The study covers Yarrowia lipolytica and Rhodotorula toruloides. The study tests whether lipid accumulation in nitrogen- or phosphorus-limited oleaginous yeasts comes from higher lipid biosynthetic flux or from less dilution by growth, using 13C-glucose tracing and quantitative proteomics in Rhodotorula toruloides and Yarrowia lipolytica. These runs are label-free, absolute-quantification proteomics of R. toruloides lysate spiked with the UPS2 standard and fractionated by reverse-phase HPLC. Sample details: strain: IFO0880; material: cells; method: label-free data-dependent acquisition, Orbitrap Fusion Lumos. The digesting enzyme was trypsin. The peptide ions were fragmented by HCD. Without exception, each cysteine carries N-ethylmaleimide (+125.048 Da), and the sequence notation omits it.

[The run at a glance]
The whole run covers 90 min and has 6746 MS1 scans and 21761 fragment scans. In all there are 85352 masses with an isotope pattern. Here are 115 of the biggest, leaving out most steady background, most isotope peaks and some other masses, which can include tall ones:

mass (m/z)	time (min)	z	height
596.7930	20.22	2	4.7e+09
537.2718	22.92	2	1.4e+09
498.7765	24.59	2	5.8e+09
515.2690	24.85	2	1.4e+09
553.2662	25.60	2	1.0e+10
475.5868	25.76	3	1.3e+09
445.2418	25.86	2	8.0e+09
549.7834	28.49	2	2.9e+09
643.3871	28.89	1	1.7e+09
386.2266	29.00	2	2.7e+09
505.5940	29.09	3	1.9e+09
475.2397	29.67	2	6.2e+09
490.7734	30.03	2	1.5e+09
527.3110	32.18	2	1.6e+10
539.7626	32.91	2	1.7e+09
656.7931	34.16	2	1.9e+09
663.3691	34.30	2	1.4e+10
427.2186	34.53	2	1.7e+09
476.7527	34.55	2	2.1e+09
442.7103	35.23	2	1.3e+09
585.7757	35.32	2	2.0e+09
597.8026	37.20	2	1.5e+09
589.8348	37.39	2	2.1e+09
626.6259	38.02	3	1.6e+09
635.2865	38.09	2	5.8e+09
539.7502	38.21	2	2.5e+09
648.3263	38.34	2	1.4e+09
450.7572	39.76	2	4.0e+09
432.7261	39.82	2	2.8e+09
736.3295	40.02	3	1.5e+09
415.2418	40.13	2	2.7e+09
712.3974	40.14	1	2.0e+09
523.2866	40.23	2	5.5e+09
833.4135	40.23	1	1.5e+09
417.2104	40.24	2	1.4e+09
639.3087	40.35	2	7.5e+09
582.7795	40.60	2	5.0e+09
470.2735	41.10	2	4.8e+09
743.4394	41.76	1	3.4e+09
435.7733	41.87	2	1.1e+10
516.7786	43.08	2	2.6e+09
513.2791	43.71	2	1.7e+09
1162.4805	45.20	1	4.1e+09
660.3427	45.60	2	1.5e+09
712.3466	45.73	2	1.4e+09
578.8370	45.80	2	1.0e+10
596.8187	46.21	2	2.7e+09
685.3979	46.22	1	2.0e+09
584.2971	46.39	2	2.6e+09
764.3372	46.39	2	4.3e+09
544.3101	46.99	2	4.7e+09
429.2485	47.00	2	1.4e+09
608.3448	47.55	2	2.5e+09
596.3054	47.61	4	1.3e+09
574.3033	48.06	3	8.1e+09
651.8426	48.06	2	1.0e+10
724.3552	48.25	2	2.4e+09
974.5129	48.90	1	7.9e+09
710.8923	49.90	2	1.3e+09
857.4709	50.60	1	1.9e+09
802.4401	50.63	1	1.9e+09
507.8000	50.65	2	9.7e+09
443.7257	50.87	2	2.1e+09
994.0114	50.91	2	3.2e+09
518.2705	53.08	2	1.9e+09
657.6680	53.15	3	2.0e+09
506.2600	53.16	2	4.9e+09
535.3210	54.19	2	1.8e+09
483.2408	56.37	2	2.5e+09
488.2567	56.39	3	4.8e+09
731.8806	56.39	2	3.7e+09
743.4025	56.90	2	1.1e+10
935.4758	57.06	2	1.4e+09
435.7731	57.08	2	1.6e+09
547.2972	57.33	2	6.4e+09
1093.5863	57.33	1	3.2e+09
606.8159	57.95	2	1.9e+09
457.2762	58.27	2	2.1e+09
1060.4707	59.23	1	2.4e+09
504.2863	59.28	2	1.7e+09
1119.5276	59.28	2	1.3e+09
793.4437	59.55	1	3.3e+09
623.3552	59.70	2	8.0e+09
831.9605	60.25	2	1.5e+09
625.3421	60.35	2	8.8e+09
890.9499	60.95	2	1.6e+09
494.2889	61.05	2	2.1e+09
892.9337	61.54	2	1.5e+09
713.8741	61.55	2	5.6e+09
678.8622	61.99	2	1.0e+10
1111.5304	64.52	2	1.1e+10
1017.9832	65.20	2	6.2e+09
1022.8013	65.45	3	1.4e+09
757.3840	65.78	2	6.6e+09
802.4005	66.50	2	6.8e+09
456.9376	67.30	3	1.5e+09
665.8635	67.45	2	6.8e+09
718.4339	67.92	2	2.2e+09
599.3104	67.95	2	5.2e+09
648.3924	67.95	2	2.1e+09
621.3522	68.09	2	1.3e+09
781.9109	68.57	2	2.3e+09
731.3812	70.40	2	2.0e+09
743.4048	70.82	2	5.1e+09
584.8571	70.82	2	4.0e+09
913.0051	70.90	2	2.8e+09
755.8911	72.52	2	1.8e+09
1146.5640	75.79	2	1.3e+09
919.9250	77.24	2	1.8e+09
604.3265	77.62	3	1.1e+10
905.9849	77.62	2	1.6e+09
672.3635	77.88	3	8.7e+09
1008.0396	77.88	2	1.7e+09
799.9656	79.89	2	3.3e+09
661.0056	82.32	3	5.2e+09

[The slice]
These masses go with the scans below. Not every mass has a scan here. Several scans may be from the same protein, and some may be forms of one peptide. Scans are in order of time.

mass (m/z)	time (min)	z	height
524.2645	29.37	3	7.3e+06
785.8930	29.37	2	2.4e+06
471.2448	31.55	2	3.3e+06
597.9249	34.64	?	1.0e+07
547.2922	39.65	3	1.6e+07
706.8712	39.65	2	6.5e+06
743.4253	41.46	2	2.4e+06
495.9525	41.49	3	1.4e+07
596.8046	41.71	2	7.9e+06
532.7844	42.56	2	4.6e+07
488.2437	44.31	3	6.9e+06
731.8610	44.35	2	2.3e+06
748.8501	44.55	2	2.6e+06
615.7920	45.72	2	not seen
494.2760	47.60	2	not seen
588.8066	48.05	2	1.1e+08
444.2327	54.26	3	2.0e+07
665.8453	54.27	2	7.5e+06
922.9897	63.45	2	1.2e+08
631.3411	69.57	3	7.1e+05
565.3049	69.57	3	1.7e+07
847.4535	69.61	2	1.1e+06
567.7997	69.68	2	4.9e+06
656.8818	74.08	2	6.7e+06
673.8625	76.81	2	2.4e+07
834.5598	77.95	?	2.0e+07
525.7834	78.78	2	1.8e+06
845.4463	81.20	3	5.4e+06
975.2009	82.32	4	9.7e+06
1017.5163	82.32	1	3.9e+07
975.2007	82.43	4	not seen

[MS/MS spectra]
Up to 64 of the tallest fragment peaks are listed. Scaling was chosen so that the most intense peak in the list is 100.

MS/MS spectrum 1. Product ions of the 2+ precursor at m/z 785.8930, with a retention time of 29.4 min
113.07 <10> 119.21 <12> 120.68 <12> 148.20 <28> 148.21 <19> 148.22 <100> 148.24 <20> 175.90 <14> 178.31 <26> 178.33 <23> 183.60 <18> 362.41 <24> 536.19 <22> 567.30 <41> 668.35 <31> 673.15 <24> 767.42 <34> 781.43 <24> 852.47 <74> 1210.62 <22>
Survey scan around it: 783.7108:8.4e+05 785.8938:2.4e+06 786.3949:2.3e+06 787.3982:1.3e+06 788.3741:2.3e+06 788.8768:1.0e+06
Ions assigned:
852.47,y8+
567.30,y5+
668.35,y6+
781.43,y7+
1210.62,y12+
Candidates:
* STTADSGVALTPHASR (strong, 90%)
From: RHTO0S09e02740g1_1 (RHTO0S_09e02740g, A0A061B8W6)

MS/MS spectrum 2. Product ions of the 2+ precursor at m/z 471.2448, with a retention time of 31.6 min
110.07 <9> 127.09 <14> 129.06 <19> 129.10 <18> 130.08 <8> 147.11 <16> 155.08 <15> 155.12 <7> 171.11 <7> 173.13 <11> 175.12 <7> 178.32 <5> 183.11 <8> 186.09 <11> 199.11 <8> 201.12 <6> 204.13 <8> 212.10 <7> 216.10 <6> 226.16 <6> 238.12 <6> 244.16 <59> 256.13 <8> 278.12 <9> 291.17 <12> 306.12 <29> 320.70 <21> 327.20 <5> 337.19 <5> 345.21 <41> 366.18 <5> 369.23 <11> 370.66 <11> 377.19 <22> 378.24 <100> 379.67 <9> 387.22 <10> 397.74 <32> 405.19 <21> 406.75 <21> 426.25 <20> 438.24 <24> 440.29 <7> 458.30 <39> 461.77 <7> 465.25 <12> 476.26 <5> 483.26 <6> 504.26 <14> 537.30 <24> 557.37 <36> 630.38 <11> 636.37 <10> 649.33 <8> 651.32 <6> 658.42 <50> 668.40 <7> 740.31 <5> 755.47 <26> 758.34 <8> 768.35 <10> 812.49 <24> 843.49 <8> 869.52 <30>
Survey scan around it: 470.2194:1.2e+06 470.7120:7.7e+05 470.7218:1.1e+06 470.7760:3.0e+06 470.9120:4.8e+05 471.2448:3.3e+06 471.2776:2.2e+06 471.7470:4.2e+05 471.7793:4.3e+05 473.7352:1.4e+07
Ions assigned:
306.12,b3+
438.24,y4+
537.30,y5+
377.19,a4+
405.19,b4+
129.10,y1-H2O+
147.11,y1+
504.26,b5+
291.17,y3+
387.22,y7++
636.37,y6+
110.07,immonium H
278.12,a3+
204.13,y2+
130.08,y1-NH3+
651.32,b6+
Candidates:
* (-18.01)-EGHVVFSGK (moderate, 70%)
* none of these (very weak, 30%)
From: Phosphatidylethanolamine N-methyltransferase (FGENESH: predicted gene_13.185, A0A0K3CLF7), if the peptide is right

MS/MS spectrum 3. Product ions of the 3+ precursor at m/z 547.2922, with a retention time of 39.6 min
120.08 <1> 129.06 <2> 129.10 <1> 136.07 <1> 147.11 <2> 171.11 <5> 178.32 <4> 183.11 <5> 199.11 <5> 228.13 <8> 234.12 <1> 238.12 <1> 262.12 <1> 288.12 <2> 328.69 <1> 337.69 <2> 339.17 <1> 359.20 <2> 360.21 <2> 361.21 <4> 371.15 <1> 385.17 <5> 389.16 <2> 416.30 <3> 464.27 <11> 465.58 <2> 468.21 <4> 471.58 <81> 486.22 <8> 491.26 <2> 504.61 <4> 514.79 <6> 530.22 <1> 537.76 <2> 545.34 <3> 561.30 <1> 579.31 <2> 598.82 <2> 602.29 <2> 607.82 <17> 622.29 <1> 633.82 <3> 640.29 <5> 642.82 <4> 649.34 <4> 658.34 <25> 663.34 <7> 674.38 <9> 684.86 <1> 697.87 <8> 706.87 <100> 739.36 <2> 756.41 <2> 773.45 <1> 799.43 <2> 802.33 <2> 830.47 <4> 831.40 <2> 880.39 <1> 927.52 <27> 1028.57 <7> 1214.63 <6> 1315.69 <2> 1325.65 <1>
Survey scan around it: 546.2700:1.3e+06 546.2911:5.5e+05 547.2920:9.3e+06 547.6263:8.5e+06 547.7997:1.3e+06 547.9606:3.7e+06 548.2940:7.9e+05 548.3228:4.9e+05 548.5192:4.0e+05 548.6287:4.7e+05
Ions assigned:
706.87,y13++
471.58,y13+++
927.52,y8+
658.34,y12++
607.82,y11++
464.27,y8++
674.38,y5+
697.87,y13-H2O++
228.13,b3+
486.22,int. PTGET
1028.57,y9+
514.79,y9++
1214.63,y11+
199.11,int. PT
171.11,int. AV
385.17,int. PTGE
830.47,y7+
649.34,y12-H2O++
504.61,y14+++
545.34,y4+
416.30,y3+
1315.69,y12+
756.41,y14++
288.12,int. TGE
579.31,y10++
337.69,y5++
389.16,int. TGET
598.82,y11-H2O++
129.06,b2+
147.11,y1+
773.45,y6+
328.69,y5-H2O++
129.10,y1-H2O+
Candidates:
* GAVPTGETPGVEELRK (very strong, 99%)
From: 1-phosphatidylinositol 4-kinase (FGENESH: predicted gene_7.54, A0A0K3CFU3)

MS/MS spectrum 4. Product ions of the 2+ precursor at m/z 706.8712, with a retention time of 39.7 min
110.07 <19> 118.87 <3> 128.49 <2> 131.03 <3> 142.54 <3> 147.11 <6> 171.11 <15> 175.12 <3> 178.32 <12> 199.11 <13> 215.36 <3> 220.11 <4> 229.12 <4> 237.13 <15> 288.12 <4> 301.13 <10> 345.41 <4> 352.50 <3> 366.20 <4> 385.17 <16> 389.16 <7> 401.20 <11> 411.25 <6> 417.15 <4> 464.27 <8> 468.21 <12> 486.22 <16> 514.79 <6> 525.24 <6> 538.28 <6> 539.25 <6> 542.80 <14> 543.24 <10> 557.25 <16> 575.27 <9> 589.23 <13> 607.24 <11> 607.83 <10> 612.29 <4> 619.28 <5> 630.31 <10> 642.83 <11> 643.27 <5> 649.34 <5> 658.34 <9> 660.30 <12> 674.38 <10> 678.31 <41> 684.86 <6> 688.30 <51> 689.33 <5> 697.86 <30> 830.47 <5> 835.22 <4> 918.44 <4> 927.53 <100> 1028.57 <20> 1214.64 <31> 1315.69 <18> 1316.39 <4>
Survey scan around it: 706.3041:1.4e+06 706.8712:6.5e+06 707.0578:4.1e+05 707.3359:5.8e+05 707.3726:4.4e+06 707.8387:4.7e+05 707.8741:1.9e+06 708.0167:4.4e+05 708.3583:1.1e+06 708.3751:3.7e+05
Compared with scan 3, this peptide measures about 227.13 Da lighter. The two peak together, so the shorter may have broken off the longer in the ion source. Recurring here: scan 3's y8+, y8++, y9+, y9++, y11+, y11++, y12+ and y12++.
Ions assigned:
927.53,y8+
1214.64,y11+
697.86,precursor-H2O++
1028.57,y9+
1315.69,y12+
385.17,b4+
486.22,b5+
171.11,a2+
199.11,b2+
468.21,b5-H2O+
607.83,y11++
674.38,y5+
658.34,y12++
464.27,y8++
389.16,int. TGET
514.79,y9++
147.11,y1+
649.34,y12-H2O++
830.47,y7+
288.12,int. TGE
229.12,int. VE
Candidates:
* PTGETPGVEELRK (very strong, 99%)
From: 1-phosphatidylinositol 4-kinase (FGENESH: predicted gene_7.54, A0A0K3CFU3)

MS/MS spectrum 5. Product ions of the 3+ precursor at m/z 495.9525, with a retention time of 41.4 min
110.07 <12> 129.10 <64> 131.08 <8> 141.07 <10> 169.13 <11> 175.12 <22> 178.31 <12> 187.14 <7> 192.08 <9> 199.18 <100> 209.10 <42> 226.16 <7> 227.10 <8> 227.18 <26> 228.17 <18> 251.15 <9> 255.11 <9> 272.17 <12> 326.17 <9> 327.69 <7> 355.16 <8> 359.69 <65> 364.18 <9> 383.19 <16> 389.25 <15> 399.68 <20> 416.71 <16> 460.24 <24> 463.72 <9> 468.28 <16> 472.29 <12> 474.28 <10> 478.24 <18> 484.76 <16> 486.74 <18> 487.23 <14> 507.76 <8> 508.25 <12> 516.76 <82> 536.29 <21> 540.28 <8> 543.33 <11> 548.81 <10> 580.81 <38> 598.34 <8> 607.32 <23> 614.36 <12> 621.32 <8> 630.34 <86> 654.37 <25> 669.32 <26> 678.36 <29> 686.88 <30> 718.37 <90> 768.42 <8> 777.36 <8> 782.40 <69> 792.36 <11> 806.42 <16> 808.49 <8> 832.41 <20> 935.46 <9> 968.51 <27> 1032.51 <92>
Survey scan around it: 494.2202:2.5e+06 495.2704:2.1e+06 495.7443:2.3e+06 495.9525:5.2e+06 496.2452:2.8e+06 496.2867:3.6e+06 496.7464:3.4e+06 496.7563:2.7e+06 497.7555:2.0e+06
Ions assigned:
199.18,a2+
1032.51,y9+
630.34,y11++
516.76,y9++
580.81,y10++
686.88,y12++
678.36,y6+
968.51,y9-CH4SO+
227.18,b2+
607.32,y5+
175.12,y1+
536.29,y4+
228.17,int. VK
806.42,y7+
484.76,y9-CH4SO++
389.25,y3+
508.25,y9-NH3++
472.29,y4-CH4SO+
614.36,y6-CH4SO+
543.33,y5-CH4SO+
548.81,y10-CH4SO++
935.46,y8+
808.49,b7+
355.16,int. PEQ
598.34,y11-CH4SO++
507.76,y9-H2O++
227.10,int. PE
226.16,int. KP
Candidates:
* LIVKPEQAAM(+15.99)TIR (very strong, 99%)
From: FGENESH: predicted gene_1.392 protein (FGENESH: predicted gene_1.392, A0A0K3CBL4)

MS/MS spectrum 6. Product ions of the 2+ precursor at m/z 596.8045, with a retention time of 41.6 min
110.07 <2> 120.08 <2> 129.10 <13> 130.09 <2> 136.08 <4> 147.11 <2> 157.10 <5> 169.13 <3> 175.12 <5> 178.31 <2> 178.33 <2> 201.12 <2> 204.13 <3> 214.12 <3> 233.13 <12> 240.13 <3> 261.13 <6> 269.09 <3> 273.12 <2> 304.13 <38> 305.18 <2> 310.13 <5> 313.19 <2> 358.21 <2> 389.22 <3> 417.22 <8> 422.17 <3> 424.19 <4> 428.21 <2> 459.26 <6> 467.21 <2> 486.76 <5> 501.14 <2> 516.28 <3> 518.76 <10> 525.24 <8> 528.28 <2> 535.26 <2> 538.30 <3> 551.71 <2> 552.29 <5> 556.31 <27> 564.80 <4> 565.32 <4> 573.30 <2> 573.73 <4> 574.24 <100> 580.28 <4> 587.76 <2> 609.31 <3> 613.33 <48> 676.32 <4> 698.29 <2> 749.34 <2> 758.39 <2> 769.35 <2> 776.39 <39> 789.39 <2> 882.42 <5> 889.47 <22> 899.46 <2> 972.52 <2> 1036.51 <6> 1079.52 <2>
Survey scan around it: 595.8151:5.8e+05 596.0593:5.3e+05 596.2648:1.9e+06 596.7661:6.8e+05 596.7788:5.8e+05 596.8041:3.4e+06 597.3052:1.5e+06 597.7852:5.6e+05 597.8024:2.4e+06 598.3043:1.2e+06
Ions assigned:
613.33,y7+
776.39,y8+
304.13,b3+
556.31,y6+
889.47,y9+
129.10,a2+
233.13,int. M(+15.99)L-CO
518.76,y10++
417.22,b4+
261.13,int. M(+15.99)L
459.26,y5+
1036.51,y10+
486.76,y10-CH4SO++
552.29,a5+
157.10,b2+
136.08,immonium Y
580.28,b5+
564.80,precursor-CH4SO++
424.19,int. M(+15.99)LY
516.28,b5-CH4SO+
538.30,y6-H2O+
389.22,a4+
204.13,y2+
240.13,b3-CH4SO+
573.30,b6-CH4SO+
147.11,y1+
130.09,y1-NH3+
758.39,y8-H2O+
305.18,y3+
972.52,y10-CH4SO+
Candidates:
* GVM(+15.99)LYGPPGTGK (very strong, 99%)
From: 26S proteasome regulatory subunit 7 homolog (Rt10032_c08g3519, A0A511KGM9)

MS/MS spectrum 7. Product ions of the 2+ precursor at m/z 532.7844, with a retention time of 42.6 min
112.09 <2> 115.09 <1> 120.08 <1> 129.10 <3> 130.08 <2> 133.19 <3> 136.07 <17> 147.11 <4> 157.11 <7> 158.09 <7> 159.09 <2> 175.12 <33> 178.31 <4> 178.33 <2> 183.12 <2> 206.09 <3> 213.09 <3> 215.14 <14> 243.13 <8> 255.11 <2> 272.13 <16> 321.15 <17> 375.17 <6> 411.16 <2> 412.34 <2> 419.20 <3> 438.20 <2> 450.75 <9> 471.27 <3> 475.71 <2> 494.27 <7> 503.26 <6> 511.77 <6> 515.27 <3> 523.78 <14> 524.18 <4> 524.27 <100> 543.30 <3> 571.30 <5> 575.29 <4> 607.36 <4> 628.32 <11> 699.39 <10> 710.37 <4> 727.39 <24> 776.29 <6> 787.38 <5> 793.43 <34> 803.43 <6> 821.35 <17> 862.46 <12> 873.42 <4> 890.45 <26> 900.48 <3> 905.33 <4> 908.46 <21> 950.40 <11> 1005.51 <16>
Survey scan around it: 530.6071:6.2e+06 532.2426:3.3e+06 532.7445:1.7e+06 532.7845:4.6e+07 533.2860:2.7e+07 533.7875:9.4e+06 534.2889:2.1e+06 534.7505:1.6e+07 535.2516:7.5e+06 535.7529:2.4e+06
Ions assigned:
524.27,precursor-NH3++
793.43,y6+
175.12,y1+
890.45,b7+
727.39,b6+
908.46,y7+
321.15,y2-NH3+
136.07,immonium Y
272.13,b2+
523.78,precursor-H2O++
862.46,a7+
628.32,b5+
699.39,a6+
157.11,y1-H2O+
158.09,y1-NH3+
494.27,y4+
571.30,b4+
607.36,y5+
873.42,b7-NH3+
710.37,b6-NH3+
255.11,b2-NH3+
112.09,immonium R-NH3
159.09,immonium W
Candidates:
* RDWIGVYR (very strong, 99%)
From: Phosphatidylethanolamine N-methyltransferase (FGENESH: predicted gene_13.185, A0A0K3CLF7)

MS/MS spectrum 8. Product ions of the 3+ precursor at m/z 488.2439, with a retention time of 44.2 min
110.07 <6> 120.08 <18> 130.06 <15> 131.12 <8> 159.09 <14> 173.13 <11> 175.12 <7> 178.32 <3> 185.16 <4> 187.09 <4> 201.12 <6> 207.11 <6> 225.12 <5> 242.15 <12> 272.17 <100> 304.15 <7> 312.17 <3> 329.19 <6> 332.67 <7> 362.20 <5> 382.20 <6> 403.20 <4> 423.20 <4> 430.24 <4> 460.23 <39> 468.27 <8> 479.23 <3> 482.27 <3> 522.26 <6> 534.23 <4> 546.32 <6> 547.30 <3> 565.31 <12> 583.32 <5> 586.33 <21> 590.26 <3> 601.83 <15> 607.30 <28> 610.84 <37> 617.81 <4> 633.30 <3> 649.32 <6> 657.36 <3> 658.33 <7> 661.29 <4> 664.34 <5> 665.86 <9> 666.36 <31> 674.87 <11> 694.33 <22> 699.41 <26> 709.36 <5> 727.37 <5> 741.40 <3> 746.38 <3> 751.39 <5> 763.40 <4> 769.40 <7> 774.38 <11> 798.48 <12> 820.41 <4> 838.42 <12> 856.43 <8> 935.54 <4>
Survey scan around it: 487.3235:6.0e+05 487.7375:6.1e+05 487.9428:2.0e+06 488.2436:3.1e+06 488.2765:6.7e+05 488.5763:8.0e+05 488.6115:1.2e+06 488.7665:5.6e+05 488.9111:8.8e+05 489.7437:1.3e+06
Ions assigned:
460.23,y4+
607.30,y5+
694.33,y6+
120.08,immonium F
159.09,immonium W
565.31,b5-H2O+
838.42,b7-H2O+
856.43,b7+
769.40,b6+
175.12,y1+
304.15,y5++
201.12,a2+
751.39,b6-H2O+
583.32,b5+
617.81,y10++
403.20,y3+
741.40,a6+
590.26,y5-NH3+
Candidates:
* EVRPTWSFGNNR (very strong, 99%)
From: 1-phosphatidylinositol 4-kinase (FGENESH: predicted gene_7.54, A0A0K3CFU3)

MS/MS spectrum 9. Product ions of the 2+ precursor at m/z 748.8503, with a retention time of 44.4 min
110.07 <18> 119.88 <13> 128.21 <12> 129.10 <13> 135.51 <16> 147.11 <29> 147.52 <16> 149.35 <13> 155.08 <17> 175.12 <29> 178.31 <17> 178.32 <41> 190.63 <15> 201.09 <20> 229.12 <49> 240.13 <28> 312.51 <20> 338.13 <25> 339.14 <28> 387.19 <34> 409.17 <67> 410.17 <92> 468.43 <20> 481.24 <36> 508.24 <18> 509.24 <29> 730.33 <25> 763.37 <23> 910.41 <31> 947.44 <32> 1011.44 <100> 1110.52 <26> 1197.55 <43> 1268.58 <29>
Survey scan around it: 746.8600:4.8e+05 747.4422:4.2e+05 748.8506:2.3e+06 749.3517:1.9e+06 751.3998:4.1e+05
Ions assigned:
1011.44,y8+
229.12,b2+
1197.55,y10+
387.19,b4+
947.44,y8-CH4SO+
1268.58,y11+
147.11,y1+
1110.52,y9+
763.37,y6+
129.10,y1-H2O+
Candidates:
* IDASVTM(+15.99)MQVEEK (strong, 85%)
* IDASVTMM(+15.99)QVEEK (very weak, 10%)
The peaks do not settle the modification site.
From: 26S proteasome regulatory subunit 7 homolog (Rt10032_c08g3519, A0A511KGM9)

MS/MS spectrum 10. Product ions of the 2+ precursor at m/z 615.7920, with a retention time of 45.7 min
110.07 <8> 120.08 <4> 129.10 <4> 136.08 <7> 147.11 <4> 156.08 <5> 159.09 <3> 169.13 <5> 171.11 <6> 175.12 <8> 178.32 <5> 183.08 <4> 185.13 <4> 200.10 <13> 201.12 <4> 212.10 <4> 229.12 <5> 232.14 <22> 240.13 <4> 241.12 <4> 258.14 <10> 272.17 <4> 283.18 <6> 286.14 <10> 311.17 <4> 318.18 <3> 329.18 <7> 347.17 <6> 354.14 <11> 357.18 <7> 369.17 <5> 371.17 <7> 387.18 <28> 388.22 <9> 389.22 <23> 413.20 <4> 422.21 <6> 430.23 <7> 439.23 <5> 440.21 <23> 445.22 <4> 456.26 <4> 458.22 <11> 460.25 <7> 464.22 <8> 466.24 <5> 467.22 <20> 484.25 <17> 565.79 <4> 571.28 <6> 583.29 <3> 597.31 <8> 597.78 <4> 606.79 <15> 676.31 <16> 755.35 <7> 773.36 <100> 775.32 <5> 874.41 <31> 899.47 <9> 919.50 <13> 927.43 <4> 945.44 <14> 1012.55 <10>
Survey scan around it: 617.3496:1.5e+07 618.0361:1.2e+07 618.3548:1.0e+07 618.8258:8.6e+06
Ions assigned:
773.36,y7+
874.41,y8+
387.18,y7++
440.21,b5-H2O+
232.14,y2+
676.31,y6+
606.79,precursor-H2O++
945.44,y9+
458.22,b5+
286.14,b3+
258.14,a3+
464.22,y9-H2O++
175.12,y1+
329.18,a4+
430.23,a5+
755.35,y7-H2O+
357.18,b4+
171.11,int. GL
347.17,y3+
927.43,y9-H2O+
185.13,int. LA
Candidates:
* DGLATPPTMN(+0.98)GR (very strong, 99%)
From: Phosphatidylethanolamine N-methyltransferase (FGENESH: predicted gene_13.185, A0A0K3CLF7)

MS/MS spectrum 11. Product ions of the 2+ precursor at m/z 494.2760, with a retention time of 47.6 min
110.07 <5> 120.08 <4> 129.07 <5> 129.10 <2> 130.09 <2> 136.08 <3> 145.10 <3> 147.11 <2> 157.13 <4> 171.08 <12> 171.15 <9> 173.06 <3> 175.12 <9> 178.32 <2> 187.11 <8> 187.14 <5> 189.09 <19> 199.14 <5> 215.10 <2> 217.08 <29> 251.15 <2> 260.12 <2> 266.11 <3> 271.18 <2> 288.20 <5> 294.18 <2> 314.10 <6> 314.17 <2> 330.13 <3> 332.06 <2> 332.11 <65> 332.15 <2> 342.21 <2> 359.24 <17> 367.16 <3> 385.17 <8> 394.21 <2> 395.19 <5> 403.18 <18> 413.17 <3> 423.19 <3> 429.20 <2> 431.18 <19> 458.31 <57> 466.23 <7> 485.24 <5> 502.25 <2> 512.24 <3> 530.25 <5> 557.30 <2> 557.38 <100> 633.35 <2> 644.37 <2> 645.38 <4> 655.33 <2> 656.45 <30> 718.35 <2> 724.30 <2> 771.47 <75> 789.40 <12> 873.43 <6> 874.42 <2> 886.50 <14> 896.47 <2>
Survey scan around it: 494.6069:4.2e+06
Ions assigned:
557.38,y5+
771.47,y7+
332.11,b3+
458.31,y4+
656.45,y6+
217.08,b2+
431.18,b4+
189.09,a2+
403.18,a4+
359.24,y3+
886.50,y8+
171.15,int. VV-CO
175.12,y1+
187.11,int. DV-CO
314.10,b3-H2O+
199.14,int. VV
530.25,b5+
288.20,y2+
413.17,b4-H2O+
512.24,b5-H2O+
330.13,int. DDV
502.25,a5+
215.10,int. DV
271.18,y2-NH3+
342.21,y3-NH3+
429.20,int. DDVV
Candidates:
* TDDVVVALR (very strong, 99%)
From: Secretory pathway protein Sec39-domain containing protein (AAT19DRAFT_12344, A0A2T0AG03)

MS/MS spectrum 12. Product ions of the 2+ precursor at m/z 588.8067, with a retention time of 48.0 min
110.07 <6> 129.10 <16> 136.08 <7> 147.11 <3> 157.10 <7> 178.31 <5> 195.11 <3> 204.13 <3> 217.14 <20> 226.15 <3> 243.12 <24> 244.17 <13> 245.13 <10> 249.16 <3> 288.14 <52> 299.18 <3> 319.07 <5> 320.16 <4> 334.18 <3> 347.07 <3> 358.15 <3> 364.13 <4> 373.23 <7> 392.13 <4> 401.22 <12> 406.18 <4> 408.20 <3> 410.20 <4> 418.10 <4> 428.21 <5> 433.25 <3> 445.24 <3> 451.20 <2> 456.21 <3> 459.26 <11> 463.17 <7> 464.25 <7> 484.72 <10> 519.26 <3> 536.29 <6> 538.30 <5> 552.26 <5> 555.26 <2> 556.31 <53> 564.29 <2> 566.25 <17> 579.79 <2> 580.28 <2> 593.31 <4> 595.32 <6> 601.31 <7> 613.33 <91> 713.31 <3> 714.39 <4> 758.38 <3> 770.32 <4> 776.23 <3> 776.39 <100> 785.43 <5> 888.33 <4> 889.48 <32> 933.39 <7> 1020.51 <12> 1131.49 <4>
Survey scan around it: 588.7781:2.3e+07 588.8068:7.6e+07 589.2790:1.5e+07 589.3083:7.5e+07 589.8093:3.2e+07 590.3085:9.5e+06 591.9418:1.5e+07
Compared with scan 6, this peptide measures about 16.00 Da lighter. The peaks in common include that scan's b2+, y1+, y2+, y5+, y6+, y7+, y8+ and y9+. Moved by the same mass: that scan's b3+ to 288.14, b4+ to 401.22, b5+ to 564.29, y10+ to 1020.51.
Ions assigned:
776.39,y8+
613.33,y7+
556.31,y6+
288.14,b3+
889.48,y9+
217.14,int. ML-CO
129.10,a2+
401.22,b4+
1020.51,y10+
459.26,y5+
245.13,int. ML
373.23,a4+
136.08,immonium Y
157.10,b2+
595.32,y7-H2O+
536.29,a5+
538.30,y6-H2O+
410.20,int. PPGTG
334.18,int. LYG
758.38,y8-H2O+
408.20,int. MLY
147.11,y1+
445.24,y9++
204.13,y2+
195.11,int. PP
564.29,b5+
Candidates:
* GVMLYGPPGTGK (very strong, 99%)
From: 26S proteasome regulatory subunit 7 homolog (Rt10032_c08g3519, A0A511KGM9)
Probable co-eluting peptide: CYALHGYPK/2 at m/z 588.78, with y2+ 244.17, b2+ 392.13, b3+ 463.17, y4+ 464.25, y5+ 601.31, b5+ 713.31, y6+ 714.39, y7+ 785.43, b7+ 933.39

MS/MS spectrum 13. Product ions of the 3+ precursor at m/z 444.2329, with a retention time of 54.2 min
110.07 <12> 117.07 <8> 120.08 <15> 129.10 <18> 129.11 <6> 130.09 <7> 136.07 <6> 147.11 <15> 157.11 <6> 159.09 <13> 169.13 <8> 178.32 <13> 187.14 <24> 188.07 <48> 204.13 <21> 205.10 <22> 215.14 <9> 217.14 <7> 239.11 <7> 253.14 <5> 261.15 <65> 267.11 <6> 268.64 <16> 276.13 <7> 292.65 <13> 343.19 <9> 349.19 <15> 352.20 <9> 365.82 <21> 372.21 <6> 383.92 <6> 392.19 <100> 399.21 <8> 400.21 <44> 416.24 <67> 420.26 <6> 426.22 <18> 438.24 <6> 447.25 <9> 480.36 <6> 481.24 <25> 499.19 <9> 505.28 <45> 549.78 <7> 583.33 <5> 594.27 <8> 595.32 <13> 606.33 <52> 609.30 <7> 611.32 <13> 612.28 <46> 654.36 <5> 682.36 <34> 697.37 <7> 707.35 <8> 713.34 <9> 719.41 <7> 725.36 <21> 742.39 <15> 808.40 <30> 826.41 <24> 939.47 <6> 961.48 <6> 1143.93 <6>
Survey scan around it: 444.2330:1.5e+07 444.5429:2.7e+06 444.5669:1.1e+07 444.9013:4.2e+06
Ions assigned:
392.19,y4+
261.15,y3+
606.33,y6+
612.28,b5+
505.28,y5+
808.40,b7-H2O+
481.24,b4+
826.41,b7+
187.14,a2+
725.36,b6+
204.13,y2+
129.10,y1-H2O+
147.11,y1+
110.07,immonium H
352.20,b3+
215.14,b2+
499.19,int. THEM
594.27,b5-H2O+
707.35,b6-H2O+
697.37,a6+
549.78,y10-H2O++
609.30,y11++
239.11,int. TH
719.41,y7+
130.09,y1-NH3+
267.11,int. HE
961.48,y9-H2O+
253.14,y5++
Candidates:
* LTHEMLTLMGGK (very strong, 99%)
From: 1-phosphatidylinositol 4-kinase (FGENESH: predicted gene_7.54, A0A0K3CFU3)

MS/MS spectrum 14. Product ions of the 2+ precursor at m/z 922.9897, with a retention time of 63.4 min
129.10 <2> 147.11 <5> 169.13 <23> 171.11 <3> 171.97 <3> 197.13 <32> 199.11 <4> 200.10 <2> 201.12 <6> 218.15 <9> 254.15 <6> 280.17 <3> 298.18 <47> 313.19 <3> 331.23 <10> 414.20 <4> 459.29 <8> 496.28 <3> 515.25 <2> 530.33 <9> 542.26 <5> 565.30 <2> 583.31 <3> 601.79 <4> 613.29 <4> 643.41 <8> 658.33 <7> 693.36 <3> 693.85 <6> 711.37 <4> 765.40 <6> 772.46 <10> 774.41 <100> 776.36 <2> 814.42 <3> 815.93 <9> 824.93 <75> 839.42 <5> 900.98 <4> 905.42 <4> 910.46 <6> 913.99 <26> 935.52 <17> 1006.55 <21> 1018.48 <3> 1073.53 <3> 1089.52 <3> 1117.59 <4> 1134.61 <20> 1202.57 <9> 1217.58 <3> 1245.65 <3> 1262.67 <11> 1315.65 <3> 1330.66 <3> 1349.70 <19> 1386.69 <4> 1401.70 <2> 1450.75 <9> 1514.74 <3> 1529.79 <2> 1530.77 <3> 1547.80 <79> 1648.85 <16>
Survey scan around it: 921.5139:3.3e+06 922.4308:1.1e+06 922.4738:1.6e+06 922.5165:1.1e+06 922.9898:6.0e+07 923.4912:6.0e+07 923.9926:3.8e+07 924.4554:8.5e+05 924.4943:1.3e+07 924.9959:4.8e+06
Ions assigned:
774.41,y14++
1547.80,y14+
824.93,y15++
298.18,b3+
197.13,b2+
913.99,precursor-H2O++
169.13,a2+
1006.55,y9+
1134.61,y10+
1349.70,y12+
935.52,y8+
1648.85,y15+
1262.67,y11+
331.23,y3+
772.46,y7+
1202.57,b11+
815.93,y15-H2O++
530.33,y5+
1450.75,y13+
218.15,y2+
643.41,y6+
459.29,y4+
765.40,y14-H2O++
910.46,b9+
201.12,y2-NH3+
542.26,int. PTSQQ
147.11,y1+
839.42,b8+
199.11,int. TP
711.37,b7+
613.29,int. PTSQQA
414.20,int. PTSQ
1386.69,b13+
1117.59,y10-NH3+
1073.53,b10+
1315.65,b12+
171.11,int. TP-CO
1514.74,b14+
496.28,b5+
693.36,b7-H2O+
1245.65,y11-NH3+
1530.77,y14-NH3+
313.19,int. LAQ
280.17,b3-H2O+
583.31,b6+
1529.79,y14-H2O+
129.10,y1-H2O+
565.30,b6-H2O+
200.10,int. QA
Candidates:
* PVTPTSQQAYELAQLAK (very strong, 99%)
From: FGENESH: predicted gene_1.392 protein (FGENESH: predicted gene_1.392, A0A0K3CBL4)

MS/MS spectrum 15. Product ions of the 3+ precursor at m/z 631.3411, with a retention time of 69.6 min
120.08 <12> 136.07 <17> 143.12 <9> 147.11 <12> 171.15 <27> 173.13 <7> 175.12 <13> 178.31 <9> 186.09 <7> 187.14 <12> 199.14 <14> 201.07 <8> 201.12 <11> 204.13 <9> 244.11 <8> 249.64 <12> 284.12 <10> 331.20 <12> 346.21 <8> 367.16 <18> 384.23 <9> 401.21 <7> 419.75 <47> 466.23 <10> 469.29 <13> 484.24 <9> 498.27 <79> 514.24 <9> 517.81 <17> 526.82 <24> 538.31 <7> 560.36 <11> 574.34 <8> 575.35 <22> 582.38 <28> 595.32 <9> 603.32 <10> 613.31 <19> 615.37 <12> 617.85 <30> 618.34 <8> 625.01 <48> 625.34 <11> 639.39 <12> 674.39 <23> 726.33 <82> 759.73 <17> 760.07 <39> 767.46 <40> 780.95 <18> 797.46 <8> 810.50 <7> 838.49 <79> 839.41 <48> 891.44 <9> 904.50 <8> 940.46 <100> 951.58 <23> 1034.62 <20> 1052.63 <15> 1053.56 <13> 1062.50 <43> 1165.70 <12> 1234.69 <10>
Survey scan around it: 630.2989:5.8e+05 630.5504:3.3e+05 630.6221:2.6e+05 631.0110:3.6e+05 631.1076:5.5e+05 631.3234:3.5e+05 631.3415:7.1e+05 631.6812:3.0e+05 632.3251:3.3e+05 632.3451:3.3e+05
Ions assigned:
940.46,y7+
726.33,y5+
838.49,b8+
498.27,y4+
625.01,precursor-H2O+++
839.41,y6+
419.75,b8++
767.46,b7+
582.38,b5+
526.82,b10++
951.58,b9+
1034.62,b10-H2O+
517.81,b10-H2O++
1052.63,b10+
1053.56,y8+
175.12,y1+
469.29,b4+
639.39,b6+
1165.70,b11+
249.64,y4++
625.34,precursor-NH3+++
384.23,b7++
186.09,int. GQ
401.21,y3+
Candidates:
* RLQALGQALTLCPPER with an M+1 precursor (strong, 90%)
From: Secretory pathway protein Sec39-domain containing protein (AAT19DRAFT_12344, A0A2T0AG03)

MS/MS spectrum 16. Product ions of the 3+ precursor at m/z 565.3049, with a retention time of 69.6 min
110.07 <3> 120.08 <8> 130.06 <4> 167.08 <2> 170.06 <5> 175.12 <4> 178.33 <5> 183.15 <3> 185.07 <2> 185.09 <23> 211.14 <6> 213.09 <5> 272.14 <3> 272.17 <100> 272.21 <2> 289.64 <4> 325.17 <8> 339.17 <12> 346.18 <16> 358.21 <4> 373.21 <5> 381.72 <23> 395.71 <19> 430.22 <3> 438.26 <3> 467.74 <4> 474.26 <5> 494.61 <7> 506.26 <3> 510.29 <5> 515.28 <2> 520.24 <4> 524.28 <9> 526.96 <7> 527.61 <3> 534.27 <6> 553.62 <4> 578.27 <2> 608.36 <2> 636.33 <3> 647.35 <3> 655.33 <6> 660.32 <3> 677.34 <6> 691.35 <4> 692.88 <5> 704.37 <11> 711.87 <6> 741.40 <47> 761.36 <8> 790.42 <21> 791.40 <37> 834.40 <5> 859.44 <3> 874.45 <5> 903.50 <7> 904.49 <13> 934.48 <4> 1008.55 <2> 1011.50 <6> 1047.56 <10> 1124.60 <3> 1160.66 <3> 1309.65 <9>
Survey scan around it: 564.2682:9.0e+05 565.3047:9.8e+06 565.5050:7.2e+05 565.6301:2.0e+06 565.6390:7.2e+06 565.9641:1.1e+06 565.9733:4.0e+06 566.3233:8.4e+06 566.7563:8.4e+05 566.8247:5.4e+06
Ions assigned:
272.17,y2+
791.40,y7+
790.42,b7+
395.71,b7++
346.18,b6++
904.49,y8+
704.37,y6+
1047.56,b10+
524.28,b10++
120.08,immonium F
903.50,b8+
534.27,y4+
711.87,b13++
677.34,int. PQTHNV
211.14,b2+
175.12,y1+
691.35,b6+
183.15,a2+
647.35,y5+
527.61,y14+++
110.07,immonium H
515.28,b10-H2O++
578.27,int. PQTHN
Candidates:
* IPQTHNVLSGLFDPR (very strong, 99%)
From: Phosphatidylethanolamine N-methyltransferase (FGENESH: predicted gene_13.185, A0A0K3CLF7)
Probable co-eluting peptide: DPPLFLHITADTPEK/3 at m/z 565.30, with b2+ 213.09, y3+ 373.21, y4+ 474.26, y6+ 660.32, y7+ 761.36, y8+ 874.45, y9+ 1011.50, y10+ 1124.60

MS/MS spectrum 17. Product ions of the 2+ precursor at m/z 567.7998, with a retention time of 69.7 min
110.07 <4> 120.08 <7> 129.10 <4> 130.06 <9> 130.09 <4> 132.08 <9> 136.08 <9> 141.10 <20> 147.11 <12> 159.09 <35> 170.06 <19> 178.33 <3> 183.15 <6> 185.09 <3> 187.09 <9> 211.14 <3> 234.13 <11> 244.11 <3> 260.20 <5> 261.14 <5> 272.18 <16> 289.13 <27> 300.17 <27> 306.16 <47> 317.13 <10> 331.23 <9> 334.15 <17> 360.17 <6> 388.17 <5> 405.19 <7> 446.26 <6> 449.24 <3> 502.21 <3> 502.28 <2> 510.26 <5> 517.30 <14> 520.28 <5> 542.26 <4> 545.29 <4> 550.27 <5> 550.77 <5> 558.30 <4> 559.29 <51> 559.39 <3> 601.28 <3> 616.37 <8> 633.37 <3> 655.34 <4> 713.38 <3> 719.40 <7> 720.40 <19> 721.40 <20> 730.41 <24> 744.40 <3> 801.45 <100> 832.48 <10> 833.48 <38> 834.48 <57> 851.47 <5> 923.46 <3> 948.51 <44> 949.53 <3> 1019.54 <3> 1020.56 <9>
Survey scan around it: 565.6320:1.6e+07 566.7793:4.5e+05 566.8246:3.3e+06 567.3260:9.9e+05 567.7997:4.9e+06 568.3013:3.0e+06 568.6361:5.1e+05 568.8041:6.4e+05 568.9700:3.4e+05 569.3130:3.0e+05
Ions assigned:
801.45,y8+
559.29,precursor-NH3++
306.16,a2+
948.51,y9+
159.09,immonium W
300.17,y6-NH3++
730.41,y7+
334.15,b2+
517.30,y5+
147.11,y1+
331.23,y3+
616.37,y6+
120.08,immonium F
405.19,b3+
446.26,y4+
260.20,y2+
129.10,y1-H2O+
130.09,y1-NH3+
713.38,y7-NH3+
502.21,b4-NH3+
601.28,b5-NH3+
Candidates:
* WFANVADALK (very strong, 99%)
From: FGENESH: predicted gene_1.392 protein (FGENESH: predicted gene_1.392, A0A0K3CBL4)

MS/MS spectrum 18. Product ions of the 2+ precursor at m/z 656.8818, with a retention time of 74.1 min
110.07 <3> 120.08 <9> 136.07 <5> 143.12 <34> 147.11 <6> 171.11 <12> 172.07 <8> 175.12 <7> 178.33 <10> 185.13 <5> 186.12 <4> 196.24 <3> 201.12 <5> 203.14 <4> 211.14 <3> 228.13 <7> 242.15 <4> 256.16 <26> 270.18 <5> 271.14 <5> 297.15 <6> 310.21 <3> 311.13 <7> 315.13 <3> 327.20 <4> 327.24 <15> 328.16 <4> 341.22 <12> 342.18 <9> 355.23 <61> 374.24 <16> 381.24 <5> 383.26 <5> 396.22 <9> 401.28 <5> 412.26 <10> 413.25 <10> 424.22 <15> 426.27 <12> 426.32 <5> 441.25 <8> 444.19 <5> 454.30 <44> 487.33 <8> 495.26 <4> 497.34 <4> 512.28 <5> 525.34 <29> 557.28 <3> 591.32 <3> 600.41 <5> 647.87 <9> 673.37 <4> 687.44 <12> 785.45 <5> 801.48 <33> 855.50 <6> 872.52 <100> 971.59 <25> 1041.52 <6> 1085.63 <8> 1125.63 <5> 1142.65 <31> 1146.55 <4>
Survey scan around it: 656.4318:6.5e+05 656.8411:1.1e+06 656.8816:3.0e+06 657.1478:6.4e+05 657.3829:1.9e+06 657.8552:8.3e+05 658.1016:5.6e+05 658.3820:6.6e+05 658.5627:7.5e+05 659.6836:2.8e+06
Ions assigned: none
Candidates: not identified

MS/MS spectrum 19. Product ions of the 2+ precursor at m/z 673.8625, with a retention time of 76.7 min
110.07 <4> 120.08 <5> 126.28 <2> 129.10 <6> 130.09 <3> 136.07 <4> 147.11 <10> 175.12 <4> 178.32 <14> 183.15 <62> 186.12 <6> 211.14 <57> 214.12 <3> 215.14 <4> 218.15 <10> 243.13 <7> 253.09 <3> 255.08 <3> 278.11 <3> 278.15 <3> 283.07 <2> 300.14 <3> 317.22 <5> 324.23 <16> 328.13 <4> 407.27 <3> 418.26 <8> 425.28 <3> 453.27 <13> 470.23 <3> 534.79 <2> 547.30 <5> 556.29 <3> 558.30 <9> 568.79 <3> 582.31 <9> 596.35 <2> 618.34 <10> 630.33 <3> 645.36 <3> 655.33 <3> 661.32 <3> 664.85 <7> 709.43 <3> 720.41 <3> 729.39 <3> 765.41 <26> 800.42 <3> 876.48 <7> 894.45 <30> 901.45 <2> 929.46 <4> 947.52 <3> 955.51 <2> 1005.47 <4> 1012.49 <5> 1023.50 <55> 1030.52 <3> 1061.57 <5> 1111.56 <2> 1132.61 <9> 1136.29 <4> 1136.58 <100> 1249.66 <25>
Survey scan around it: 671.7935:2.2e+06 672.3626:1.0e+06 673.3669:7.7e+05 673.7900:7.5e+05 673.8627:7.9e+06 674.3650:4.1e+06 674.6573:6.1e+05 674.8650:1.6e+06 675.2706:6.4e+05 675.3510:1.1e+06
Ions assigned:
1136.58,y10+
183.15,a2+
211.14,b2+
1023.50,y9+
894.45,y8+
765.41,y7+
1249.66,y11+
324.23,b3+
453.27,b4+
218.15,y2+
618.34,y6+
147.11,y1+
582.31,b5+
418.26,y4+
664.85,precursor-H2O++
243.13,int. LE
129.10,y1-H2O+
1012.49,b9-H2O+
547.30,y5+
120.08,immonium F
317.22,y3+
1005.47,y9-H2O+
929.46,b8+
215.14,int. LE-CO
568.79,y10++
425.28,a4+
729.39,b6+
130.09,y1-NH3+
800.42,b7+
1111.56,b10-H2O+
Candidates:
* PLLEEFAETVAK (very strong, 99%)
From: Putative SLY1 protein (AAT19DRAFT_16089, A0A2T0A5Y5)

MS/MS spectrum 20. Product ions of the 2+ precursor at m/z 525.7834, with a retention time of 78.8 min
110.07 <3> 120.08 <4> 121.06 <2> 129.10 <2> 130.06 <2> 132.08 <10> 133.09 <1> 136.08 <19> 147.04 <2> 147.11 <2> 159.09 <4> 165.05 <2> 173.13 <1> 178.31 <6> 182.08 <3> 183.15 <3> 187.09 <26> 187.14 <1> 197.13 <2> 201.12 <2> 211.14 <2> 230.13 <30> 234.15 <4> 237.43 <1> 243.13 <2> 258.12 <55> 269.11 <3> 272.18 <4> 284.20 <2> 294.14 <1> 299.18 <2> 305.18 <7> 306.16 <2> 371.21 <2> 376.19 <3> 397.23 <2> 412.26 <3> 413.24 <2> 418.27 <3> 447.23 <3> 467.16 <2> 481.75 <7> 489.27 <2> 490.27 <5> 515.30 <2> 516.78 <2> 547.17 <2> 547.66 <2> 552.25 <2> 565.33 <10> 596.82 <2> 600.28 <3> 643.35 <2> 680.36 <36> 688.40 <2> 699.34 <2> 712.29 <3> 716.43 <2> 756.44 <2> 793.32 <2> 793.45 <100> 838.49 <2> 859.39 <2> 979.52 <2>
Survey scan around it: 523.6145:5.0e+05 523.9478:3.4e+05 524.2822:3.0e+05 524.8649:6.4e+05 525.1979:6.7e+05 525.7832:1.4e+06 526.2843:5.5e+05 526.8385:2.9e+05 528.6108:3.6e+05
Ions assigned: none
Candidates: unidentified

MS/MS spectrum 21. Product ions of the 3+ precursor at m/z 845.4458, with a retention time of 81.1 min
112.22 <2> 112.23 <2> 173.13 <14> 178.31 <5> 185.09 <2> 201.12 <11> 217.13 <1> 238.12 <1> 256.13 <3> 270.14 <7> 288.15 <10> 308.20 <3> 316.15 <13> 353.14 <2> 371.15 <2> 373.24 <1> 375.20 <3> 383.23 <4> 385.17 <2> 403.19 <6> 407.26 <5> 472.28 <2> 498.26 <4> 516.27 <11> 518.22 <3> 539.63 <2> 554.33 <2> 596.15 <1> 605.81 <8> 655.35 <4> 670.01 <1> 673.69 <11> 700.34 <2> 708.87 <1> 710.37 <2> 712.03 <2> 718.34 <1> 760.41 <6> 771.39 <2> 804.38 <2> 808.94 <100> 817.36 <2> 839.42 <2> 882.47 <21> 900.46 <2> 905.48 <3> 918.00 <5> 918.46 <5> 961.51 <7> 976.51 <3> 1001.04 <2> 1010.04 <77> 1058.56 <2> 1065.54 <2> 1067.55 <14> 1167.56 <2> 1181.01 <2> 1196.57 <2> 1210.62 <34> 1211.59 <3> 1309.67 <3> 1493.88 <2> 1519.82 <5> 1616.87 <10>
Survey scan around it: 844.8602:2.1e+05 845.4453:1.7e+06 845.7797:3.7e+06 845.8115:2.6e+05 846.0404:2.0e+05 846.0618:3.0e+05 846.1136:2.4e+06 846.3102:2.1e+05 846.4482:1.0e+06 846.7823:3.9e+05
Ions assigned:
808.94,y16++
1010.04,y20++
1210.62,y12+
882.47,y17++
1067.55,y21++
173.13,a2+
316.15,int. SLD
201.12,b2+
516.27,b5+
1616.87,y16+
288.15,b3+
605.81,y12++
961.51,y19++
270.14,b3-H2O+
403.19,int. PSAF
760.41,y15++
407.26,int. PPLV
918.46,b9+
1519.82,y15+
918.00,y18++
498.26,b5-H2O+
383.23,b4-H2O+
655.35,y13++
1309.67,y13+
905.48,y9+
308.20,int. PPL
256.13,int. PSA
976.51,y10+
1001.04,y20-H2O++
771.39,b8+
700.34,b7+
472.28,y4+
371.15,int. DPSA
185.09,int. PS
900.46,b9-H2O+
1058.56,y21-H2O++
Candidates:
* SLSLDPSAFPPLVPHASTSSAPSLR (very strong, 99%)
From: Phosphatidylethanolamine N-methyltransferase (FGENESH: predicted gene_13.185, A0A0K3CLF7)

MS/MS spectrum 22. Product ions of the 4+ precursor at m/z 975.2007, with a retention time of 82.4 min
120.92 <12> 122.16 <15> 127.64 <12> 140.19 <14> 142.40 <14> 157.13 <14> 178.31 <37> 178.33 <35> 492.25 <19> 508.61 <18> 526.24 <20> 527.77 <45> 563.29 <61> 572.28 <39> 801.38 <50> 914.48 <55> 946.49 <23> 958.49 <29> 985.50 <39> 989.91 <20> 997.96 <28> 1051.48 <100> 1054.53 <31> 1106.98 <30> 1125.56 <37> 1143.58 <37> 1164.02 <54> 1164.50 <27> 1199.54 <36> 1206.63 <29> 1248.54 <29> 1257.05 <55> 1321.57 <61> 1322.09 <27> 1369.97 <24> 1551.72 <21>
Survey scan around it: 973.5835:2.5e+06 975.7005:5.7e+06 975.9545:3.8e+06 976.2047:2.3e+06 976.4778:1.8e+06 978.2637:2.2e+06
Ions assigned:
1051.48,y8+
563.29,b12-H2O++
1321.57,y23++
914.48,b9+
1257.05,y22++
1164.02,y20++
801.38,b8+
527.77,b11-H2O++
572.28,b5+
985.50,b10+
1125.56,b12-H2O+
1143.58,b12+
1199.54,y21++
1054.53,b11-H2O+
1106.98,y19++
1248.54,y22-NH3++
997.96,y17++
1551.72,y13+
526.24,y8++
Candidates:
* SYLAHSAAIASALEDANSMQTDVESGVQPLEACHEK (strong, 90%)
From: RHTO0S06e10660g1_1 (RHTO0S_06e10660g, A0A061B585)

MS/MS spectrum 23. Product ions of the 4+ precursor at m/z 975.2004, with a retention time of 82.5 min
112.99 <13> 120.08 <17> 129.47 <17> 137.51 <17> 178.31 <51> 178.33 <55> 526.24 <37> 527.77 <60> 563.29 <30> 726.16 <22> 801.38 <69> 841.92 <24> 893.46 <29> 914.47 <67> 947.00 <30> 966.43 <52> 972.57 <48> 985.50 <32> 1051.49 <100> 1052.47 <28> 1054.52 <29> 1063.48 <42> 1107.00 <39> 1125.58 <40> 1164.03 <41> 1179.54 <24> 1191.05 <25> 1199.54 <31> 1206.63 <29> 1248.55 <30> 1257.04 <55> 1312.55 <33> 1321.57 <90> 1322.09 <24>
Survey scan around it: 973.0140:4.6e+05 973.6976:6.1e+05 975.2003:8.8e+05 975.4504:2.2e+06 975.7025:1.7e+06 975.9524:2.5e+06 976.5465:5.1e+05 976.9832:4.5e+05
Same precursor as scan 22 and at about the same time. Shared peaks include scan 22's b10+, y8+, y8++, y19++, y20++, y21++, y22++ and y23++.
Ions assigned:
1051.49,y8+
1321.57,y23++
801.38,b8+
914.47,b9+
527.77,b11-H2O++
1257.04,y22++
1063.48,y18++
1164.03,y20++
1125.58,b12-H2O+
1107.00,y19++
526.24,y8++
1312.55,y23-H2O++
985.50,b10+
1199.54,y21++
563.29,b12-H2O++
1248.55,y22-NH3++
1054.52,b11-H2O+
1179.54,y9+
Candidates:
* SYLAHSAAIASALEDANSMQTDVESGVQPLEACHEK (strong, 90%)
From: RHTO0S06e10660g1_1 (RHTO0S_06e10660g, A0A061B585)

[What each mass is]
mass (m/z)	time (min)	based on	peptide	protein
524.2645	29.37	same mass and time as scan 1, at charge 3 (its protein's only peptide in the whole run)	STTADSGVALTPHASR	RHTO0S09e02740g1_1 (A0A061B8W6) (rests on one peptide)
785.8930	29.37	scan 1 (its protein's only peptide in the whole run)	STTADSGVALTPHASR	RHTO0S09e02740g1_1 (A0A061B8W6) (rests on one peptide)
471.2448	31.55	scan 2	(-18.01)-EGHVVFSGK (uncertain)	Phosphatidylethanolamine N-methyltransferase (A0A0K3CLF7), if the peptide is right
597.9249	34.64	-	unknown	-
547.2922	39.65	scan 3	GAVPTGETPGVEELRK	1-phosphatidylinositol 4-kinase (A0A0K3CFU3)
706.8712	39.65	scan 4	PTGETPGVEELRK	1-phosphatidylinositol 4-kinase (A0A0K3CFU3)
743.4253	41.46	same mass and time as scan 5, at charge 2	LIVKPEQAAM(+15.99)TIR	FGENESH: predicted gene_1.392 protein (A0A0K3CBL4)
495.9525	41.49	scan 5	LIVKPEQAAM(+15.99)TIR	FGENESH: predicted gene_1.392 protein (A0A0K3CBL4)
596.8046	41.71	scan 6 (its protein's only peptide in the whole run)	GVM(+15.99)LYGPPGTGK	26S proteasome regulatory subunit 7 homolog (A0A511KGM9) (rests on one peptide)
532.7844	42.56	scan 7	RDWIGVYR	Phosphatidylethanolamine N-methyltransferase (A0A0K3CLF7)
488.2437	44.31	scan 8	EVRPTWSFGNNR	1-phosphatidylinositol 4-kinase (A0A0K3CFU3)
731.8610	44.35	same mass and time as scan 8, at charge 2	EVRPTWSFGNNR	1-phosphatidylinositol 4-kinase (A0A0K3CFU3)
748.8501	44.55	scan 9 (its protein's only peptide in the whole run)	IDASVTM(+15.99)MQVEEK (site uncertain)	26S proteasome regulatory subunit 7 homolog (A0A511KGM9) (rests on one peptide)
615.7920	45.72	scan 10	DGLATPPTMN(+0.98)GR	Phosphatidylethanolamine N-methyltransferase (A0A0K3CLF7)
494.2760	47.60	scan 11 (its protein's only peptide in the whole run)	TDDVVVALR	Secretory pathway protein Sec39-domain containing protein (A0A2T0AG03) (rests on one peptide)
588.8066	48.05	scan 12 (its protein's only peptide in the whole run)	GVMLYGPPGTGK	26S proteasome regulatory subunit 7 homolog (A0A511KGM9) (rests on one peptide)
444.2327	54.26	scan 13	LTHEMLTLMGGK	1-phosphatidylinositol 4-kinase (A0A0K3CFU3)
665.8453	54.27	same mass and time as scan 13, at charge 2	LTHEMLTLMGGK	1-phosphatidylinositol 4-kinase (A0A0K3CFU3)
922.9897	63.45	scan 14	PVTPTSQQAYELAQLAK	FGENESH: predicted gene_1.392 protein (A0A0K3CBL4)
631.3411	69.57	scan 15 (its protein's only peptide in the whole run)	RLQALGQALTLCPPER with an M+1 precursor	Secretory pathway protein Sec39-domain containing protein (A0A2T0AG03) (rests on one peptide)
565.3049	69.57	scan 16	IPQTHNVLSGLFDPR	Phosphatidylethanolamine N-methyltransferase (A0A0K3CLF7)
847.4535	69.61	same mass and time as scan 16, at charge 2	IPQTHNVLSGLFDPR	Phosphatidylethanolamine N-methyltransferase (A0A0K3CLF7)
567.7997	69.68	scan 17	WFANVADALK	FGENESH: predicted gene_1.392 protein (A0A0K3CBL4)
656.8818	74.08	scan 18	unknown	-
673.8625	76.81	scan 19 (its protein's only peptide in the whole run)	PLLEEFAETVAK	Putative SLY1 protein (A0A2T0A5Y5) (rests on one peptide)
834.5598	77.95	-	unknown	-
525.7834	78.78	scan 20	unknown	-
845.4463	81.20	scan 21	SLSLDPSAFPPLVPHASTSSAPSLR	Phosphatidylethanolamine N-methyltransferase (A0A0K3CLF7)
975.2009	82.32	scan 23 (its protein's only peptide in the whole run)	SYLAHSAAIASALEDANSMQTDVESGVQPLEACHEK	RHTO0S06e10660g1_1 (A0A061B585) (rests on one peptide)
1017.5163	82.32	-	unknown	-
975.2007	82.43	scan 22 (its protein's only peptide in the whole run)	SYLAHSAAIASALEDANSMQTDVESGVQPLEACHEK	RHTO0S06e10660g1_1 (A0A061B585) (rests on one peptide)

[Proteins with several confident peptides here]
- Scans 3, 4, 8 and 13: 4 peptides of 1-phosphatidylinositol 4-kinase (FGENESH: predicted gene_7.54, A0A0K3CFU3). These scans cover residues 1234-1245, 1329-1344 and 1799-1810 of its 1907 residues.
- Scans 5, 14 and 17: 3 peptides of FGENESH: predicted gene_1.392 protein (FGENESH: predicted gene_1.392, A0A0K3CBL4). These scans cover residues 128-144, 351-360 and 366-378 of its 395 residues.
- Scans 6, 9 and 12: 2 peptides of 26S proteasome regulatory subunit 7 homolog (Rt10032_c08g3519, A0A511KGM9). These scans cover residues 173-185 and 227-238 of its 449 residues.
- Scans 7, 10, 16 and 21: 4 peptides of Phosphatidylethanolamine N-methyltransferase (FGENESH: predicted gene_13.185, A0A0K3CLF7). These scans cover residues 72-86, 368-379, 753-777 and 797-804 of its 1055 residues. Scan 2 may belong here too.
- Scans 11 and 15: 2 peptides of Secretory pathway protein Sec39-domain containing protein (AAT19DRAFT_12344, A0A2T0AG03). These scans cover residues 23-31 and 900-915 of its 1243 residues.